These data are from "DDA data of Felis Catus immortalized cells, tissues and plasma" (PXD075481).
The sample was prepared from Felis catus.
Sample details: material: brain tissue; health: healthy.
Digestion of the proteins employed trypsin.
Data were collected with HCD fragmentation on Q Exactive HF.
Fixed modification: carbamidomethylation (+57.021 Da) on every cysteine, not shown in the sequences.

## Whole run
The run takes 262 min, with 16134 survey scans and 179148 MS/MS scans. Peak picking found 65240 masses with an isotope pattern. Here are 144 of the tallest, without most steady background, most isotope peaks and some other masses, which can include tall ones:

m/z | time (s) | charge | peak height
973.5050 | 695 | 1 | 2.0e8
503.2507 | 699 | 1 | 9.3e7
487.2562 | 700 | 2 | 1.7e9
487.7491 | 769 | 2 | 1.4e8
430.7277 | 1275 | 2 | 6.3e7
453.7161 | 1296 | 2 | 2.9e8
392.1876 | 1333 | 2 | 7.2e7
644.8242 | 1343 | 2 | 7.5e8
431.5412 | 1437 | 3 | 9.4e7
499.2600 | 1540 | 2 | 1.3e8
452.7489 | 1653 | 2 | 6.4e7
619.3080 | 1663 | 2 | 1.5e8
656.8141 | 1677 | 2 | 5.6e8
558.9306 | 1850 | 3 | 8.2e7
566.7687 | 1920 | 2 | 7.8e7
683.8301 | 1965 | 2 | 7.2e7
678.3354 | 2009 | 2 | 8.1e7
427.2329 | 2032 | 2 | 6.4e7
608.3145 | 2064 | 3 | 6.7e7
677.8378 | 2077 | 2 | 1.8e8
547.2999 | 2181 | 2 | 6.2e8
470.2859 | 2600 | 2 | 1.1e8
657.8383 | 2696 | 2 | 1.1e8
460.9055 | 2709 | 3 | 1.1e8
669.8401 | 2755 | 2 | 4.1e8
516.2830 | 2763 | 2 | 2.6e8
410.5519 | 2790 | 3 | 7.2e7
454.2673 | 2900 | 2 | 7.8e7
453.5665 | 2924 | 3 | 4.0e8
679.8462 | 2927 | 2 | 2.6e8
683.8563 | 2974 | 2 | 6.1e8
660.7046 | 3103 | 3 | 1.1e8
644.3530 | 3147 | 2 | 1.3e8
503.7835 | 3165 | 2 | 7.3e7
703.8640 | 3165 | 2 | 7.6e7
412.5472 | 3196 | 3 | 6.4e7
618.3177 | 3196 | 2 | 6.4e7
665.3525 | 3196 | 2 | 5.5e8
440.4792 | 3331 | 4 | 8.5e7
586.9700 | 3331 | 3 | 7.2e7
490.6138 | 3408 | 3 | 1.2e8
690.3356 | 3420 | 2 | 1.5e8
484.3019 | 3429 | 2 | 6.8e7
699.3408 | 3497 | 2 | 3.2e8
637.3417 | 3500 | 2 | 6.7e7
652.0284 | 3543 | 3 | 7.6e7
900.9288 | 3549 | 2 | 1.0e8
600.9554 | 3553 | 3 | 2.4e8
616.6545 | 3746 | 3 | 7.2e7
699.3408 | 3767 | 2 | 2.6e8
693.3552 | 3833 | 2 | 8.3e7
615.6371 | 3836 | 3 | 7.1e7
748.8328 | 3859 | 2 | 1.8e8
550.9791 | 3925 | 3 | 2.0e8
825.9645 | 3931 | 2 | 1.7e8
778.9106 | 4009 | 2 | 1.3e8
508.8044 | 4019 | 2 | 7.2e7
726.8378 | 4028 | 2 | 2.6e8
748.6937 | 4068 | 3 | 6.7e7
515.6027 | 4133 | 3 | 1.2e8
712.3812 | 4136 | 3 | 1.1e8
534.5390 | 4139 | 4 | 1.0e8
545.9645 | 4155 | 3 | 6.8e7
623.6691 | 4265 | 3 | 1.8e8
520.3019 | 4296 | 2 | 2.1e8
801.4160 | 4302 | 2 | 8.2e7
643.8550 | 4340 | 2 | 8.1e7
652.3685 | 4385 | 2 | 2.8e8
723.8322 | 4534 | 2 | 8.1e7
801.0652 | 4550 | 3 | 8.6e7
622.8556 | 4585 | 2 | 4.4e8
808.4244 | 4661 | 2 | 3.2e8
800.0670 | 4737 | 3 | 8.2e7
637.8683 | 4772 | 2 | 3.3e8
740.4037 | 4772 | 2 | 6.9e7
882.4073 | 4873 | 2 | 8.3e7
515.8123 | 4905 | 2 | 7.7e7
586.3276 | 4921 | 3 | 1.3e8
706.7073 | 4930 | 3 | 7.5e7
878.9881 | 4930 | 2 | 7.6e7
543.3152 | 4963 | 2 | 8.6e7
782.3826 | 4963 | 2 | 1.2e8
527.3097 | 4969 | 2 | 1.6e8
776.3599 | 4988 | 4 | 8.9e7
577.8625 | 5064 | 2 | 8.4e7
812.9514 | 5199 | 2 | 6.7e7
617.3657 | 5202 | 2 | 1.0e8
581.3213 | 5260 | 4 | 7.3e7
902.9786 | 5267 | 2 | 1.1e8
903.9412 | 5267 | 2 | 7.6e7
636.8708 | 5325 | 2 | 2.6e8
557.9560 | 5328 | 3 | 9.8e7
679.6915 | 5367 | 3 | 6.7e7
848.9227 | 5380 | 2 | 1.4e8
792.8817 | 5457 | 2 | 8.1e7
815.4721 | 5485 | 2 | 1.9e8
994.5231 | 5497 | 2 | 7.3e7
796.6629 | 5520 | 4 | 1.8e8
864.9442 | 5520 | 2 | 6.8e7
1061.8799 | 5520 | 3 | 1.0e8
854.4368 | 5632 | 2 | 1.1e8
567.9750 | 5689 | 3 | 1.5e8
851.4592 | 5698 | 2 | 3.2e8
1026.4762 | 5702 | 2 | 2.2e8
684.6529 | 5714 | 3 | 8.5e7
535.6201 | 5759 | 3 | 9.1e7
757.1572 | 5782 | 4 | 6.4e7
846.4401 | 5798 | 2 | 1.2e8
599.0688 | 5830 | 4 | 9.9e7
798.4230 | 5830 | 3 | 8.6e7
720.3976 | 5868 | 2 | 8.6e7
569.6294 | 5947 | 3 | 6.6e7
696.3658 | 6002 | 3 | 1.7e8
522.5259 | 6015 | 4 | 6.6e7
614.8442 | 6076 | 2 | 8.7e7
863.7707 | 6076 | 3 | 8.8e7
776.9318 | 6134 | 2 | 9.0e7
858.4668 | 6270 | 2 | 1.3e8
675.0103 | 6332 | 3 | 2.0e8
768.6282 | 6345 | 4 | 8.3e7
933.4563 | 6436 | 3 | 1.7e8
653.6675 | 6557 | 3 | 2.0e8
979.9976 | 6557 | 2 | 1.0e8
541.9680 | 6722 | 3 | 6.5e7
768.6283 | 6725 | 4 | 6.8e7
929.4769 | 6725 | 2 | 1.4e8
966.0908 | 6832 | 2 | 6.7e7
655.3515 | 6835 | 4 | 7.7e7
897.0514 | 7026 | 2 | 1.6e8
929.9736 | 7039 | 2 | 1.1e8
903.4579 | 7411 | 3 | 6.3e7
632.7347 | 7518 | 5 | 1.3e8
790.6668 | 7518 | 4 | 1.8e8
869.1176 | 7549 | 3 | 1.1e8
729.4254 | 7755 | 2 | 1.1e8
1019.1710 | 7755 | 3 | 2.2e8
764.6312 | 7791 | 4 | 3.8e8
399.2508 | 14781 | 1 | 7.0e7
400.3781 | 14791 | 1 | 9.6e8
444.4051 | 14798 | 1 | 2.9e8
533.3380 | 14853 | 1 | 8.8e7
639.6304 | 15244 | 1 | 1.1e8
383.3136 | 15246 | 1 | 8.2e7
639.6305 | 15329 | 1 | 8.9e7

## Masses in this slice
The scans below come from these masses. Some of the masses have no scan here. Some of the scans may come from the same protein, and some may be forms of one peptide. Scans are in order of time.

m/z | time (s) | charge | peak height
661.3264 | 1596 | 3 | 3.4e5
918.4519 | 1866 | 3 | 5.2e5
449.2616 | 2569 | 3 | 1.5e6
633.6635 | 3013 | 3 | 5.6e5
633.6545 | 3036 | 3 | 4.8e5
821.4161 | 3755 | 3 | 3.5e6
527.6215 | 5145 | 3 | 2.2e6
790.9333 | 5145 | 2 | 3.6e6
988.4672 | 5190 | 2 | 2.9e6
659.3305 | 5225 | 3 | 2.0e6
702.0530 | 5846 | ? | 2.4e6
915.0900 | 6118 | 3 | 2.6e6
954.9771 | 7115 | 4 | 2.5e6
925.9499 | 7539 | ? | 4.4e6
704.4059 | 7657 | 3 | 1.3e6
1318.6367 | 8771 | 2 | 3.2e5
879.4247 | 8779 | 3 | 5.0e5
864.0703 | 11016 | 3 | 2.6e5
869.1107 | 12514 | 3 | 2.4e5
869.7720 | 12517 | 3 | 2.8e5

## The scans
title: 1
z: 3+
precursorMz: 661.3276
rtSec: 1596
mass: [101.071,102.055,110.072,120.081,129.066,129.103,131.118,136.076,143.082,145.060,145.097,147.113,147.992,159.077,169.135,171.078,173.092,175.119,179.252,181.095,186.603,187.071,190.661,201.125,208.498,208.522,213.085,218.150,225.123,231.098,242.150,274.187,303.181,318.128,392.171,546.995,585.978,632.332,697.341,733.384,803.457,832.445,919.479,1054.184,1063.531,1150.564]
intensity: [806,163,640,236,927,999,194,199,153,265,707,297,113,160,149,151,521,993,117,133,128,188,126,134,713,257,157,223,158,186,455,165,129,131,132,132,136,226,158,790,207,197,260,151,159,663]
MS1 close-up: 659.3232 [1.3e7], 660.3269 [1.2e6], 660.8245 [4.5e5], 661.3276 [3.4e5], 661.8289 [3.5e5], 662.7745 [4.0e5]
Rank 1: LM[Oxidation]RSRTASGSSVTSLEGAR
Probability: 0.90
From: N-myc downstream-regulated gene 1 protein (NDRG1, A0ABI7WEZ7)
Fragment matches: immonium E at 102.055, y1 at 175.119, y3 at 303.181, y6 at 632.332, y7 at 733.384, b7 at 832.445, b8 at 919.479, b10 at 1063.531, b11 at 1150.564

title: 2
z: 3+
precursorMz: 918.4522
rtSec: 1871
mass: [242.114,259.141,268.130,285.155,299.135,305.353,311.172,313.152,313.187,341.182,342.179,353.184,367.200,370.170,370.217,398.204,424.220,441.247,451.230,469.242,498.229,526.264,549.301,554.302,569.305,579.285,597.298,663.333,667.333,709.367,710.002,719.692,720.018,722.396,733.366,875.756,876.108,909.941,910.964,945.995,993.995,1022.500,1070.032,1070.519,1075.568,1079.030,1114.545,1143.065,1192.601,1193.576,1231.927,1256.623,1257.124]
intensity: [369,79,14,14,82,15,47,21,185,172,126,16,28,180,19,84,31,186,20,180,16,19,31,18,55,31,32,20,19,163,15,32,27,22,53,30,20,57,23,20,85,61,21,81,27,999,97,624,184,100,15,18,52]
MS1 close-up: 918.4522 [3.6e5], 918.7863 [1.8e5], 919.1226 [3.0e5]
Rank 1: GAP[Oxidation]GAVGAP[Oxidation]GPAGATGDRGEAGPAGPAGPAGPR
Probability: 0.40
From: Fibrillar collagen NC1 domain-containing protein (COL1A2, A0ABI7WFR3), if the peptide is right
Fragment matches: b3 at 242.114, internal P[Oxidation]GP at 268.130, internal GAVG at 285.155, b4 at 299.135, internal AP[Oxidation]GA at 313.152, internal P[Oxidation]GAV at 341.182, a5 at 342.179, y8-NH3^2 at 353.184, b5 at 370.170, internal P[Oxidation]GAVG at 398.204, a6 at 441.247, b6-H2O at 451.230, b6 at 469.242, b7 at 526.264, y6 at 554.302, a8 at 569.305, b8-H2O at 579.285, b8 at 597.298, y16^2 at 709.367, y8 at 722.396, y21^2 at 909.941, y23^2 at 993.995, y24^2 at 1022.500, y25-H2O^2 at 1070.032, y25-NH3^2 at 1070.519, y13 at 1075.568, y25^2 at 1079.030, y26^2 at 1114.545, y27^2 at 1143.065, y28^2 at 1192.601, y30^2 at 1256.623, y30^2 M+1 at 1257.124

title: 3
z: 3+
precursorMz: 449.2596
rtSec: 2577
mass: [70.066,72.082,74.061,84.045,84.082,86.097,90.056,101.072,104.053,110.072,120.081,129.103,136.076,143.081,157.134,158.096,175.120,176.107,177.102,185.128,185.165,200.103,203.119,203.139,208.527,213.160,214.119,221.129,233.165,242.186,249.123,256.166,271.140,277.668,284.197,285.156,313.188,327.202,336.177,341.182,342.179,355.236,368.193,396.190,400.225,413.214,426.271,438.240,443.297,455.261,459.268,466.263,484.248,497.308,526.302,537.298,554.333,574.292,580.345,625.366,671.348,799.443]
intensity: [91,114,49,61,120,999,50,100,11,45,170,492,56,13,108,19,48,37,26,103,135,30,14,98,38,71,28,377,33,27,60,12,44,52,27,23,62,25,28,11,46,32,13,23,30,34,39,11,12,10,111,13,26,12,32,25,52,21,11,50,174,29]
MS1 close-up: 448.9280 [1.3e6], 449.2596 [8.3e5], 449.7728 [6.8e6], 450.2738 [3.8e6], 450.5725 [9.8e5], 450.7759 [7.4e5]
Rank 1: GELGPPGLAGPVGPK
Probability: 0.25
From: C1q domain-containing protein (OTOL1, A0ABI7WT36), if the peptide is right
Fragment matches: immonium P at 70.066, immonium V at 72.082, y1^2 at 74.061, immonium E-H2O at 84.045, immonium K-NH3 at 84.082, immonium L/I at 86.097, y1-H2O at 129.103, y6^2 at 277.668, y7^2 at 313.188, y5 at 497.308, y6-NH3 at 537.298, y6 at 554.333, y13^2 at 580.345, y7 at 625.366

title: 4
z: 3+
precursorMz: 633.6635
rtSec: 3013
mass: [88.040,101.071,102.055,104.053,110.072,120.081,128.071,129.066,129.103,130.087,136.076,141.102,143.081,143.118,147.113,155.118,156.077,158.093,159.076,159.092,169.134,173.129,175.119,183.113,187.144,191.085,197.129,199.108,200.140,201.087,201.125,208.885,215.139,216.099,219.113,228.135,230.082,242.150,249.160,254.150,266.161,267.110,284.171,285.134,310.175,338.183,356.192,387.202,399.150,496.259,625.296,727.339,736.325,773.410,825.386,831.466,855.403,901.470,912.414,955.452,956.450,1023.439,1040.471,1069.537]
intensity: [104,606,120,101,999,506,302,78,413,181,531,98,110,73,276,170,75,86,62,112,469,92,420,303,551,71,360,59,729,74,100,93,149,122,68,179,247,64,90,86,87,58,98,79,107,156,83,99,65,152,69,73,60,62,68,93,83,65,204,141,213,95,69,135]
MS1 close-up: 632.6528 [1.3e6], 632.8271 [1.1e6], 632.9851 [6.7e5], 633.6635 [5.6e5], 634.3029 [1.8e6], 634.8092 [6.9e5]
Rank 1: SSQIGAMVSHQSSVIPDR
Probability: 0.60
Other possibilities: TGGISVSEVLDYELCKK as its M+1 isotope - 0.10
Different peptides fit this precursor.
From: pyridoxal 5'-phosphate synthase (PNPO, A0ABI8AJ43), if the peptide is right
Fragment matches for the leading candidate: immonium D at 88.040, immonium Q at 101.071, immonium M at 104.053, immonium H at 110.072, y1-NH3 at 158.093, y1 at 175.119, y3 at 387.202, y7 at 773.410, y8 at 901.470
Probable second peptide in the scan: NLQSAEEWYK (2+), giving y1 at 147.113, b2 at 228.135, y2 at 310.175, b3 at 356.192, y3 at 496.259, y4 at 625.296, y7 at 912.414, y8 at 1040.471

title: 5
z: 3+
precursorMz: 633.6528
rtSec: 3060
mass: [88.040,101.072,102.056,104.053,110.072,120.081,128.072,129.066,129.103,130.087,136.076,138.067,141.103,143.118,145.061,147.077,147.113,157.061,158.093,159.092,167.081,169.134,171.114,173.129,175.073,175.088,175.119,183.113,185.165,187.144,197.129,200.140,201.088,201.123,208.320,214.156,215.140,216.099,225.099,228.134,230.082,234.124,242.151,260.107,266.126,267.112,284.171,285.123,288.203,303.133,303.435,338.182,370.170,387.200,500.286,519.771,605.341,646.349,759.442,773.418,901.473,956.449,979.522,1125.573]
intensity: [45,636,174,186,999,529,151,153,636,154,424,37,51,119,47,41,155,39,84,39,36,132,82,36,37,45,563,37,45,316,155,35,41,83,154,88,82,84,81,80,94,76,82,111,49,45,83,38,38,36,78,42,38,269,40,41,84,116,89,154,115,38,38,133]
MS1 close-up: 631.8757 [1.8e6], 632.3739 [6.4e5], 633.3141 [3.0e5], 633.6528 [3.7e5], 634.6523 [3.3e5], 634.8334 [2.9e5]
Rank 1: SSQIGAMVSHQSSVIPDR
Probability: 0.99
From: pyridoxal 5'-phosphate synthase (PNPO, A0ABI8AJ43)
Fragment matches: immonium D at 88.040, immonium Q at 101.072, immonium M at 104.053, immonium H at 110.072, a2 at 147.077, b2-H2O at 157.061, y1-NH3 at 158.093, b2 at 175.073, y1 at 175.119, internal IGA at 242.151, internal GAM at 260.107, b3-H2O at 285.123, b3 at 303.133, y3-NH3 at 370.170, y3 at 387.200, y4 at 500.286, y9^2 at 519.771, y7 at 773.418, y8 at 901.473, y10 at 1125.573

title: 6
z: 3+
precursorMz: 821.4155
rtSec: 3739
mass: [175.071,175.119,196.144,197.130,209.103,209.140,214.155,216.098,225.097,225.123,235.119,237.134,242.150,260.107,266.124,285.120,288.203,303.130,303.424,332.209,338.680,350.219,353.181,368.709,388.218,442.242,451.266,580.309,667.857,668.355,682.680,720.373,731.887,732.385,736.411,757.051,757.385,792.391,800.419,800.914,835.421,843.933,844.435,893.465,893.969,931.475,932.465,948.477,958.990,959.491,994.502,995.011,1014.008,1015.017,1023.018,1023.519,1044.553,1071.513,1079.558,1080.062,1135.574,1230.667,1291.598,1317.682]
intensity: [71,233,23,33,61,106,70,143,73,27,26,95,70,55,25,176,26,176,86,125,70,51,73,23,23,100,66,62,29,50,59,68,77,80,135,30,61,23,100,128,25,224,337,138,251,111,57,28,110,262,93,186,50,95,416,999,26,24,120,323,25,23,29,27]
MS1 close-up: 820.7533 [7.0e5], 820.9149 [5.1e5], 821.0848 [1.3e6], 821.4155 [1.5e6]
Rank 1: SSQIGAMVSHQSSVIPDREYLR as its M+2 isotope
Probability: 0.99
From: pyridoxal 5'-phosphate synthase (PNPO, A0ABI8AJ43)
Fragment matches: b2 at 175.071, y1 at 175.119, internal IGA at 242.150, internal GAM at 260.107, b3-H2O at 285.120, y2 at 288.203, b3 at 303.130, y5^2 at 368.709, y3 at 451.266, y4 at 580.309, y11^2 at 667.857, y11^2 M+1 at 668.355, y12^2 at 731.887, y12^2 M+1 at 732.385, y5 at 736.411, y13^2 at 800.419, y13^2 M+1 at 800.914, y14-NH3^2 at 835.421, y14^2 at 843.933, y14^2 M+1 at 844.435, y15^2 at 893.465, y15^2 M+1 at 893.969, y16^2 at 958.990, y16^2 M+1 at 959.491, y17^2 at 994.502, y17^2 M+1 at 995.011, y18-H2O^2 at 1014.008, y18^2 at 1023.018, y18^2 M+1 at 1023.519, y8-NH3 at 1044.553, y19^2 at 1079.558, y19^2 M+1 at 1080.062, y11-NH3 at 1317.682

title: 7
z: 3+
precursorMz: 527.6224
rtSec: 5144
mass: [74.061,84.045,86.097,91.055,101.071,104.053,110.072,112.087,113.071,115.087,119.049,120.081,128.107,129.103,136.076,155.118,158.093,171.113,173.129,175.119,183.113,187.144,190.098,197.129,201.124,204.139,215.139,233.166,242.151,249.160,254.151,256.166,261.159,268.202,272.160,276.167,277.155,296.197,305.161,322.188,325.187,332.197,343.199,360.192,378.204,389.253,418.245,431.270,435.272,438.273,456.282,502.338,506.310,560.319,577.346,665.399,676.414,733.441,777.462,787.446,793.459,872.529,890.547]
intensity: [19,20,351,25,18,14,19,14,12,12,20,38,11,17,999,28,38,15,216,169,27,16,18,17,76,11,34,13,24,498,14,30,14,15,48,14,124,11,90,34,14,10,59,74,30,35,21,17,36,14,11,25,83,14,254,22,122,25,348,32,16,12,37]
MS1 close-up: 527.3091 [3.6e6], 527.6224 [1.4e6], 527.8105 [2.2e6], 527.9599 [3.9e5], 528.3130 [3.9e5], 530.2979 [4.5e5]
Rank 1: SIIGMGTGAGAYILTR
Probability: 0.90
From: N-myc downstream-regulated gene 1 protein (NDRG1, A0ABI7WEZ7)
Fragment matches: immonium T at 74.061, immonium L/I at 86.097, immonium M at 104.053, immonium R-NH3 at 112.087, immonium Y at 136.076, y1-NH3 at 158.093, internal IG at 171.113, a2 at 173.129, y1 at 175.119, b2-H2O at 183.113, internal LT-CO at 187.144, internal LT-H2O at 197.129, b2 at 201.124, internal LT at 215.139, y2 at 276.167, b3-H2O at 296.197, y3 at 389.253, y4 at 502.338, y5 at 665.399, y7 at 793.459
Probable second peptide in the scan: YLTVAAIFR (2+), giving b2 at 277.155, y2 at 322.188, b3 at 378.204, y3 at 435.272, y4 at 506.310, y5 at 577.346, y6 at 676.414, y7 at 777.462, y8 at 890.547

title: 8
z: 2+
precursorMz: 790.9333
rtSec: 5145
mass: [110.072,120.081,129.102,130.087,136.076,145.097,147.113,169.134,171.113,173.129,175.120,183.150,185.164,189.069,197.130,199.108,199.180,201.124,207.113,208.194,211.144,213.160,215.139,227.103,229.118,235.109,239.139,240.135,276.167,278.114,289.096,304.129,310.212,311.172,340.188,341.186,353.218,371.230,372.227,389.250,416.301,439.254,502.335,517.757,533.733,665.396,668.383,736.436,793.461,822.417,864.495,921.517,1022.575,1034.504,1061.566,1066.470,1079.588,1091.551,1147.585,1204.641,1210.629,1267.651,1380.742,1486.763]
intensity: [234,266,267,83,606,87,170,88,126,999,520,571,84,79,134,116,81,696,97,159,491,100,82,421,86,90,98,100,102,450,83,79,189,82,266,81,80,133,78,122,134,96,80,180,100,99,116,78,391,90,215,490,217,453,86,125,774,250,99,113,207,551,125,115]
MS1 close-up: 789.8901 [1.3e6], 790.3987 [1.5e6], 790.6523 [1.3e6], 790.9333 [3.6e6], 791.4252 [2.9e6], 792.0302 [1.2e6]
The same neutral mass as scan 7, in a different charge state and at about the same time. Shared peaks include that scan's b2, y1, y2, y3, y4, y5 and y7.
Rank 1: SIIGMGTGAGAYILTR
Probability: 0.99
From: N-myc downstream-regulated gene 1 protein (NDRG1, A0ABI7WEZ7)
Fragment matches: immonium Y at 136.076, internal IG at 171.113, a2 at 173.129, y1 at 175.120, internal GM at 189.069, internal LT-H2O at 197.130, b2 at 201.124, internal AY-CO at 207.113, internal LT at 215.139, internal AY at 235.109, y2 at 276.167, b4-H2O at 353.218, b4 at 371.230, y3-NH3 at 372.227, y3 at 389.250, y4 at 502.335, y5 at 665.396, y6 at 736.436, y7 at 793.461, y8 at 864.495, y9 at 921.517, y10 at 1022.575, y11-H2O at 1061.566, y11 at 1079.588, y12 at 1210.629, y13 at 1267.651, y14 at 1380.742

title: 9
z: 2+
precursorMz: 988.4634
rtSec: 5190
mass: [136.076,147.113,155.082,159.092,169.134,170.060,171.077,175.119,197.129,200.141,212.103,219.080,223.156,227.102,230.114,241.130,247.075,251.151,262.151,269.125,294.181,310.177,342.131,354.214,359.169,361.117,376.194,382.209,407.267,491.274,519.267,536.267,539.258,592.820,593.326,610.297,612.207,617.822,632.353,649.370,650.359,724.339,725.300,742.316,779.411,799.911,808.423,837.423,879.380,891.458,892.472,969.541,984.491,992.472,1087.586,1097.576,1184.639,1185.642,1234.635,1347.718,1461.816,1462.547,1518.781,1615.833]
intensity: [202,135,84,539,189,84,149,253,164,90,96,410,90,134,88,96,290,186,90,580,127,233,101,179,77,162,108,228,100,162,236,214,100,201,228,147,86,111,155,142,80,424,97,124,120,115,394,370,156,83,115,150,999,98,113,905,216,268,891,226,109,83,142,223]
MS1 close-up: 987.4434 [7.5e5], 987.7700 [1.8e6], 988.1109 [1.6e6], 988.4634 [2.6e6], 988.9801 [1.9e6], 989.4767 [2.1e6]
Rank 1: DMNPGNLHLFINAYNSR
Probability: 0.99
From: N-myc downstream-regulated gene 1 protein (NDRG1, A0ABI7WEZ7)
Fragment matches: immonium Y at 136.076, internal PG at 155.082, y1 at 175.119, internal NP at 212.103, a2 at 219.080, internal LH-CO at 223.156, b2 at 247.075, internal LH at 251.151, y2 at 262.151, internal NPG at 269.125, y3-NH3 at 359.169, b3 at 361.117, y3 at 376.194, internal PGNL at 382.209, internal PGNLH at 519.267, y4 at 539.258, y5 at 610.297, b6-NH3 at 612.207, y10^2 at 617.822, internal PGNLHL at 632.353, y6 at 724.339, b7-NH3 at 725.300, b7 at 742.316, y14-NH3^2 at 799.911, y14^2 at 808.423, y7 at 837.423, b8 at 879.380, y8 at 984.491, b9 at 992.472, y9 at 1097.576, y10 at 1234.635, y11 at 1347.718, y13 at 1518.781, y14 at 1615.833

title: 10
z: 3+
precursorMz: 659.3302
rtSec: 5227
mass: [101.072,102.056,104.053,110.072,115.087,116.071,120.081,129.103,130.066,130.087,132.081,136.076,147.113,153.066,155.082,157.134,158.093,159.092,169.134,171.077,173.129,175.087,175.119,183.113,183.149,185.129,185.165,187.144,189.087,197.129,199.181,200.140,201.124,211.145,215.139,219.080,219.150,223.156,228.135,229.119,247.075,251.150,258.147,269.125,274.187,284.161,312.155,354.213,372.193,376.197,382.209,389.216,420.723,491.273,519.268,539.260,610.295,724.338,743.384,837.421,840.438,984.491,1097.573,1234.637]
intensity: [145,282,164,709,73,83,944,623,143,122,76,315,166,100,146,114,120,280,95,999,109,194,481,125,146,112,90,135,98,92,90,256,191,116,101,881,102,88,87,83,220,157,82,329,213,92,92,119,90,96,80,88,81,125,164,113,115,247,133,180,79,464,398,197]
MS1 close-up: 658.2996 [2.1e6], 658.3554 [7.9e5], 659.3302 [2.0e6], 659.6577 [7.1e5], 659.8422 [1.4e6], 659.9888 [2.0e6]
The same neutral mass as scan 9, in a different charge state. Recurring here: scan 9's y3, y4, y5, y6, y7, y8, y9 and y10.
Rank 1: DMNPGNLHLFINAYNSR
Probability: 0.99
From: N-myc downstream-regulated gene 1 protein (NDRG1, A0ABI7WEZ7)
Fragment matches: immonium M at 104.053, immonium H at 110.072, immonium F at 120.081, immonium Y at 136.076, internal PG at 155.082, y1-NH3 at 158.093, y1 at 175.119, internal NL-CO at 200.140, a2 at 219.080, internal LH-CO at 223.156, internal NL at 228.135, b2 at 247.075, internal LH at 251.150, internal NPG at 269.125, y3 at 376.197, internal PGNL at 382.209, internal PGNLH at 519.268, y4 at 539.260, y5 at 610.295, y6 at 724.338, y7 at 837.421, y8 at 984.491, y9 at 1097.573, y10 at 1234.637

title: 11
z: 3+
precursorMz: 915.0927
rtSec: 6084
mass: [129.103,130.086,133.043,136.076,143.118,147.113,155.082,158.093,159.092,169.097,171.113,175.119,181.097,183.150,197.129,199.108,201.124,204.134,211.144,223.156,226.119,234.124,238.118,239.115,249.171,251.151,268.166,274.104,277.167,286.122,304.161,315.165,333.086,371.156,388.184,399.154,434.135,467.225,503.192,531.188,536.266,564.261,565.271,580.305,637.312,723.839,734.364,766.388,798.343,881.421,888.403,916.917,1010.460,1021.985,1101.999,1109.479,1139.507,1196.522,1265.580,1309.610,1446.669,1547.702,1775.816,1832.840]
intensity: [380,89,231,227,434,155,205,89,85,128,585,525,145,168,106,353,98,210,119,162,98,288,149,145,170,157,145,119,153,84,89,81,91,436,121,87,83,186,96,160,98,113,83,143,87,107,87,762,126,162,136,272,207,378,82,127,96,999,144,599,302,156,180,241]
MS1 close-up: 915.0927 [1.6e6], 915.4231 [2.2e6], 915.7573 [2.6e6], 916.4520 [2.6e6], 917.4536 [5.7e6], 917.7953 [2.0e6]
Rank 1: GLPTGDCPLGPMTHLGEEDWLYER
Probability: 0.99
From: pyridoxal 5'-phosphate synthase (PNPO, A0ABI8AJ43)
Fragment matches: immonium C(cam) at 133.043, immonium Y at 136.076, a2 at 143.118, internal GP at 155.082, y1-NH3 at 158.093, immonium W at 159.092, b2 at 171.113, y1 at 175.119, internal PT-H2O at 181.097, internal LP-CO at 183.150, internal PT at 199.108, internal LP at 211.144, internal HL-CO at 223.156, internal TH at 239.115, internal HL at 251.151, b3 at 268.166, internal TGD at 274.104, internal GPM at 286.122, y2 at 304.161, internal GDC at 333.086, internal PTGD at 371.156, internal TGDC at 434.135, y3 at 467.225, internal PTGDC at 531.188, y4 at 580.305, internal PMTHLG at 637.312, y11^2 at 723.839, y5 at 766.388, b8 at 798.343, y6 at 881.421, y14^2 at 888.403, y15^2 at 916.917, y7 at 1010.460, y17^2 at 1021.985, y18^2 at 1101.999, y8 at 1139.507, y10 at 1309.610, y11 at 1446.669, y12 at 1547.702, y14 at 1775.816, y15 at 1832.840

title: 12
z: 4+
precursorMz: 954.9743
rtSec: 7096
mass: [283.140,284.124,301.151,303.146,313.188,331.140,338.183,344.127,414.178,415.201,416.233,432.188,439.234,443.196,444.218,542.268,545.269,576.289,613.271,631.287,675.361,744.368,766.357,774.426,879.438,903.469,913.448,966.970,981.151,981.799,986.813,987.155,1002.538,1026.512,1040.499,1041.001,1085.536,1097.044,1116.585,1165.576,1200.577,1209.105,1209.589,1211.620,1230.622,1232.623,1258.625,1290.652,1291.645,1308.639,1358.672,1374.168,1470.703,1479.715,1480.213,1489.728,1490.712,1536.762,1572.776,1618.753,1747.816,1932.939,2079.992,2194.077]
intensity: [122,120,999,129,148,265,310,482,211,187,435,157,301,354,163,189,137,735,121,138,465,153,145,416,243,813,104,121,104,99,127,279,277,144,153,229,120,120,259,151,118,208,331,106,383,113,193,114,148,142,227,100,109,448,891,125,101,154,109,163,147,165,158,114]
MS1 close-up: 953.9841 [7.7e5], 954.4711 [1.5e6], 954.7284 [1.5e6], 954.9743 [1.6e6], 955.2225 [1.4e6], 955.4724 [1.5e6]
Rank 1: ISGWTQALPDMVVSHLFGKEEMQNNVEVVHTYR as its M+2 isotope
Probability: 0.99
From: N-myc downstream-regulated gene 1 protein (NDRG1, A0ABI7WEZ7)
Fragment matches: internal TQA-H2O at 283.140, internal TQA at 301.151, internal QAL at 313.188, internal SGW at 331.140, y2 at 338.183, internal PDM at 344.127, a4 at 416.233, internal SGWT at 432.188, y3 at 439.234, internal PDMV at 443.196, b4 at 444.218, internal PDMVV at 542.268, b5 at 545.269, y4 at 576.289, y5 at 675.361, b7 at 744.368, y6 at 774.426, y7 at 903.469, y16^2 at 966.970, y25^3 at 986.813, y25^3 M+1 at 987.155, y8 at 1002.538, y17^2 at 1040.499, y17^2 M+1 at 1041.001, y18^2 at 1097.044, y9 at 1116.585, y19^2 at 1165.576, b11 at 1200.577, y20^2 at 1209.105, y10 at 1230.622, y21^2 at 1258.625, y11 at 1358.672, y25-H2O^2 at 1470.703, y25^2 at 1479.715, y25^2 M+1 at 1480.213, y12 at 1489.728, y13 at 1618.753, y14 at 1747.816, y16 at 1932.939, y17 at 2079.992

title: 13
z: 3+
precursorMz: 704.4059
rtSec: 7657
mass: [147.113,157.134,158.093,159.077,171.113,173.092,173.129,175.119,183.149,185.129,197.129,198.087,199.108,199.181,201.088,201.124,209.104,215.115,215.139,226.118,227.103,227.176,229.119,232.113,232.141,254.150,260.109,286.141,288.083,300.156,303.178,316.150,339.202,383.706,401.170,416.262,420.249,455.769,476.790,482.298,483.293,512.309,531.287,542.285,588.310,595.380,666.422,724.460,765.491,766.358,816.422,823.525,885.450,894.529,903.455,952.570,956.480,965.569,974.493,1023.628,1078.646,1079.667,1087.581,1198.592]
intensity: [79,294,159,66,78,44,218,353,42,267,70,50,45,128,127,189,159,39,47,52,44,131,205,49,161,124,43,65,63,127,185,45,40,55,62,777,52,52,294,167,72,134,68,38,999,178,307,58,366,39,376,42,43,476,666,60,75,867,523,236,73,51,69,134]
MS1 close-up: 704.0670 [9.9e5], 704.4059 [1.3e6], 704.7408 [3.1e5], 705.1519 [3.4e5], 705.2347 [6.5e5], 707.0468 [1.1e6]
Rank 1: unidentified

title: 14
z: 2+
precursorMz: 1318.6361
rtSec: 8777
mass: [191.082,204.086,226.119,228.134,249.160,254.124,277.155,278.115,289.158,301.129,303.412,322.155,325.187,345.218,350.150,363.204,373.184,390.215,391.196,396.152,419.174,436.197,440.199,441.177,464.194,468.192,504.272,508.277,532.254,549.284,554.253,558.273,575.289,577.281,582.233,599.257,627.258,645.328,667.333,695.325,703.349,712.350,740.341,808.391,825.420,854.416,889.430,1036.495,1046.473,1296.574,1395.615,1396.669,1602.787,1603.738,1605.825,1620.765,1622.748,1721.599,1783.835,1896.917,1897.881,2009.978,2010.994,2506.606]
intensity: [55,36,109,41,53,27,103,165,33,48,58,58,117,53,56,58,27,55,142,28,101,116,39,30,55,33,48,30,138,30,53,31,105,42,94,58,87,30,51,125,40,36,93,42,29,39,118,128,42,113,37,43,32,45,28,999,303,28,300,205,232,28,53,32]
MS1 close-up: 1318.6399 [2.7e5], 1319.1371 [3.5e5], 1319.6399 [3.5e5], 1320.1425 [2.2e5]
Rank 1: YWGGYILYPQVMEFWQGQTNR
Probability: 0.99
From: pyridoxal 5'-phosphate synthase (PNPO, A0ABI8AJ43)
Fragment matches: internal PQ at 226.119, internal QV at 228.134, internal YI-CO at 249.160, internal YI at 277.155, internal GGY at 278.115, y2 at 289.158, internal WGG at 301.129, a2 at 322.155, internal PQV at 325.187, b2 at 350.150, y3-NH3 at 373.184, y3 at 390.215, internal GGYI at 391.196, a4 at 436.197, b4 at 464.194, y5 at 575.289, b5 at 627.258, y6 at 703.349, a6 at 712.350, b6 at 740.341, y7 at 889.430, y8 at 1036.495, y10 at 1296.574, y13-NH3 at 1603.738, y13 at 1620.765, y14 at 1783.835, y15 at 1896.917, y16 at 2009.978, y16 M+1 at 2010.994

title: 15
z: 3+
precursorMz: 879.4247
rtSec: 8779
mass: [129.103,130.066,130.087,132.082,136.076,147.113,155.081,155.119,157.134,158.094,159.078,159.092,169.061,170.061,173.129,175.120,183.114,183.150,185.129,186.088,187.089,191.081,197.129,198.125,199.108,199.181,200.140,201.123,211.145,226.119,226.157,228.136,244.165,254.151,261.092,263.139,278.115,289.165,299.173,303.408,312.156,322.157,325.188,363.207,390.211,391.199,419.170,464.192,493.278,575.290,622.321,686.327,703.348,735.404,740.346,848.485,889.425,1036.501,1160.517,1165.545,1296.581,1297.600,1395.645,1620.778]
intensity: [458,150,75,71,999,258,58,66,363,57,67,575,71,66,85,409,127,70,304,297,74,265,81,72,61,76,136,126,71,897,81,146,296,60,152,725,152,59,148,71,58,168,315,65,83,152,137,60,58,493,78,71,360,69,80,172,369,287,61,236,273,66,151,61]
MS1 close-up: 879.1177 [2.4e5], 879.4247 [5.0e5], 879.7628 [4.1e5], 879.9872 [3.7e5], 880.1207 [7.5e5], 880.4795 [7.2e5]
The same neutral mass as scan 14, in a different charge state and at about the same time. Recurring here: that scan's y2, y3, y5, y6, y7, y8, y10 and y13.
Rank 1: YWGGYILYPQVMEFWQGQTNR
Probability: 0.99
From: pyridoxal 5'-phosphate synthase (PNPO, A0ABI8AJ43)
Fragment matches: immonium Y at 136.076, y1-NH3 at 158.094, immonium W at 159.092, y1 at 175.120, internal GGY at 278.115, y2 at 289.165, a2 at 322.157, internal PQV at 325.188, y3 at 390.211, internal GGYI at 391.199, b4 at 464.192, y5 at 575.290, y6-NH3 at 686.327, y6 at 703.348, b6 at 740.346, y7 at 889.425, y8 at 1036.501, y9 at 1165.545, y10 at 1296.581, y11 at 1395.645, y13 at 1620.778

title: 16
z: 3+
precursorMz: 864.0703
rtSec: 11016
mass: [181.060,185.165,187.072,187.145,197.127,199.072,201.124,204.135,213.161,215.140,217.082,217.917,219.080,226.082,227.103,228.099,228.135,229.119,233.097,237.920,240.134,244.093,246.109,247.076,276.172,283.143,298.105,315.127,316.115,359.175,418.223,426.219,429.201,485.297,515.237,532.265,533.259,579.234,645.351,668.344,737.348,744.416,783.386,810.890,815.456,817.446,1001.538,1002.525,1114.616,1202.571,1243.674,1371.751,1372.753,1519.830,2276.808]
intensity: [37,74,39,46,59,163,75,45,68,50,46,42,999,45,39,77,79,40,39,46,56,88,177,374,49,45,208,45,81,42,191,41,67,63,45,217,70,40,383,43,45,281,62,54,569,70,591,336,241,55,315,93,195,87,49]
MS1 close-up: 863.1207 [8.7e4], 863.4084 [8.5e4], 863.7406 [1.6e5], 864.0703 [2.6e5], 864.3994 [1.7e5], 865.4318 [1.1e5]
Rank 1: not identified

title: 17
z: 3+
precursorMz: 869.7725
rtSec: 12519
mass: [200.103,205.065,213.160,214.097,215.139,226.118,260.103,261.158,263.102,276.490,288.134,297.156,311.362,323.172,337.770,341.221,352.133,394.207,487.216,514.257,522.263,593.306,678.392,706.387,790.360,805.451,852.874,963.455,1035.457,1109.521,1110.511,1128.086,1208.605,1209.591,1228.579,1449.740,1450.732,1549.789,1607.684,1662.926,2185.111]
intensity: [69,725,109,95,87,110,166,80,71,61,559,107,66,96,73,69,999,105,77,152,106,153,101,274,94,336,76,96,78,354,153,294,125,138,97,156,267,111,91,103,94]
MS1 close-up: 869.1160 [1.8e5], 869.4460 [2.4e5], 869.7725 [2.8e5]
Rank 1: M[Oxidation]GFPPGAAQALVLQ[Deamidated]VFTAFEHMAR as its M+1 isotope
Probability: 0.75
Other possibilities: M[Oxidation]GFPPGAAQ[Deamidated]ALVLQVFTAFEHMAR as its M+1 isotope - 0.15
From: CS domain-containing protein (NUDCD3, A0ABI7XQ63)
Fragment matches for the leading candidate: internal AQ at 200.103, b2 at 205.065, internal LV at 213.160, internal PGA at 226.118, b3-CH4SO at 288.134, internal PGAA at 297.156, internal PPGA at 323.172, b3 at 352.133, internal PPGAA at 394.207, y4 at 514.257, y9 at 1109.521, y21^2 at 1128.086, y12 at 1450.732, y13 at 1549.789

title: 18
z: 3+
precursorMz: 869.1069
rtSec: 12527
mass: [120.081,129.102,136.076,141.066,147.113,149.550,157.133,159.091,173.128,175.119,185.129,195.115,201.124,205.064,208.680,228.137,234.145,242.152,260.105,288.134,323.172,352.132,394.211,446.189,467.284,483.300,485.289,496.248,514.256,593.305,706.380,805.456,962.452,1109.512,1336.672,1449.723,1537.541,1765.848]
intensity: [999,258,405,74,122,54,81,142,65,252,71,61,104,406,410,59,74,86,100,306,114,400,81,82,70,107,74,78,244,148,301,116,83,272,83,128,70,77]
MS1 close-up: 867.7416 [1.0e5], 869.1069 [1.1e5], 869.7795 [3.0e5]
Rank 1: M[Oxidation]GFPPGAAQALVLQVFTAFEHMAR
Probability: 0.90
From: CS domain-containing protein (NUDCD3, A0ABI7XQ63)
Fragment matches: immonium F at 120.081, b2-CH4SO at 141.066, internal AL-CO at 157.133, y1 at 175.119, internal AL at 185.129, internal PP at 195.115, b2 at 205.064, internal LQ at 242.152, b3-CH4SO at 288.134, internal PPGA at 323.172, b3 at 352.132, internal PPGAA at 394.211, y4-H2O at 496.248, y4 at 514.256, y8 at 962.452, y9 at 1109.512, y12 at 1449.723

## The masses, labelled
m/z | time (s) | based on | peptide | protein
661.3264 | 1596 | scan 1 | LM[Oxidation]RSRTASGSSVTSLEGAR | NDRG1
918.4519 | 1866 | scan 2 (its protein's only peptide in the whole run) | GAP[Oxidation]GAVGAP[Oxidation]GPAGATGDRGEAGPAGPAGPAGPR (only a guess) | COL1A2, if the peptide is right (rests on one peptide)
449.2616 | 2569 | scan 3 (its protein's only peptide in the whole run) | GELGPPGLAGPVGPK (only a guess) | OTOL1, if the peptide is right (rests on one peptide)
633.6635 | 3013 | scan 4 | SSQIGAMVSHQSSVIPDR (uncertain) | PNPO, if the peptide is right
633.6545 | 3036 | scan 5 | SSQIGAMVSHQSSVIPDR | PNPO
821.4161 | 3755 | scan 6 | SSQIGAMVSHQSSVIPDREYLR as its M+2 isotope | PNPO
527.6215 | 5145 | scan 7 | SIIGMGTGAGAYILTR | NDRG1
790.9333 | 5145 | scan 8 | SIIGMGTGAGAYILTR | NDRG1
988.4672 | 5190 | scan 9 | DMNPGNLHLFINAYNSR | NDRG1
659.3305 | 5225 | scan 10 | DMNPGNLHLFINAYNSR | NDRG1
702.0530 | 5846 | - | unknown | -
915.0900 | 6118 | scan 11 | GLPTGDCPLGPMTHLGEEDWLYER | PNPO
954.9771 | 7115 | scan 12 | ISGWTQALPDMVVSHLFGKEEMQNNVEVVHTYR as its M+2 isotope | NDRG1
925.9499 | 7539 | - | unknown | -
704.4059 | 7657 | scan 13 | unknown | -
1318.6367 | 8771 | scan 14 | YWGGYILYPQVMEFWQGQTNR | PNPO
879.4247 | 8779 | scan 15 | YWGGYILYPQVMEFWQGQTNR | PNPO
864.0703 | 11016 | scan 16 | unknown | -
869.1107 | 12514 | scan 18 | M[Oxidation]GFPPGAAQALVLQVFTAFEHMAR | NUDCD3
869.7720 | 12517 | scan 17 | M[Oxidation]GFPPGAAQALVLQ[Deamidated]VFTAFEHMAR as its M+1 isotope (uncertain) | NUDCD3

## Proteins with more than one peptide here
- Scans 1, 7, 8, 9, 10 and 12: 4 peptides of N-myc downstream-regulated gene 1 protein (NDRG1, A0ABI7WEZ7). These scans cover residues 142-157, 189-221, 227-243 and 332-350 of its 393 residues.
- Scans 5, 6, 11, 14 and 15: 4 peptides of pyridoxal 5'-phosphate synthase (PNPO, A0ABI8AJ43). These scans cover residues 163-184, 204-224 and 234-257 of its 260 residues. Scan 4 may belong here too.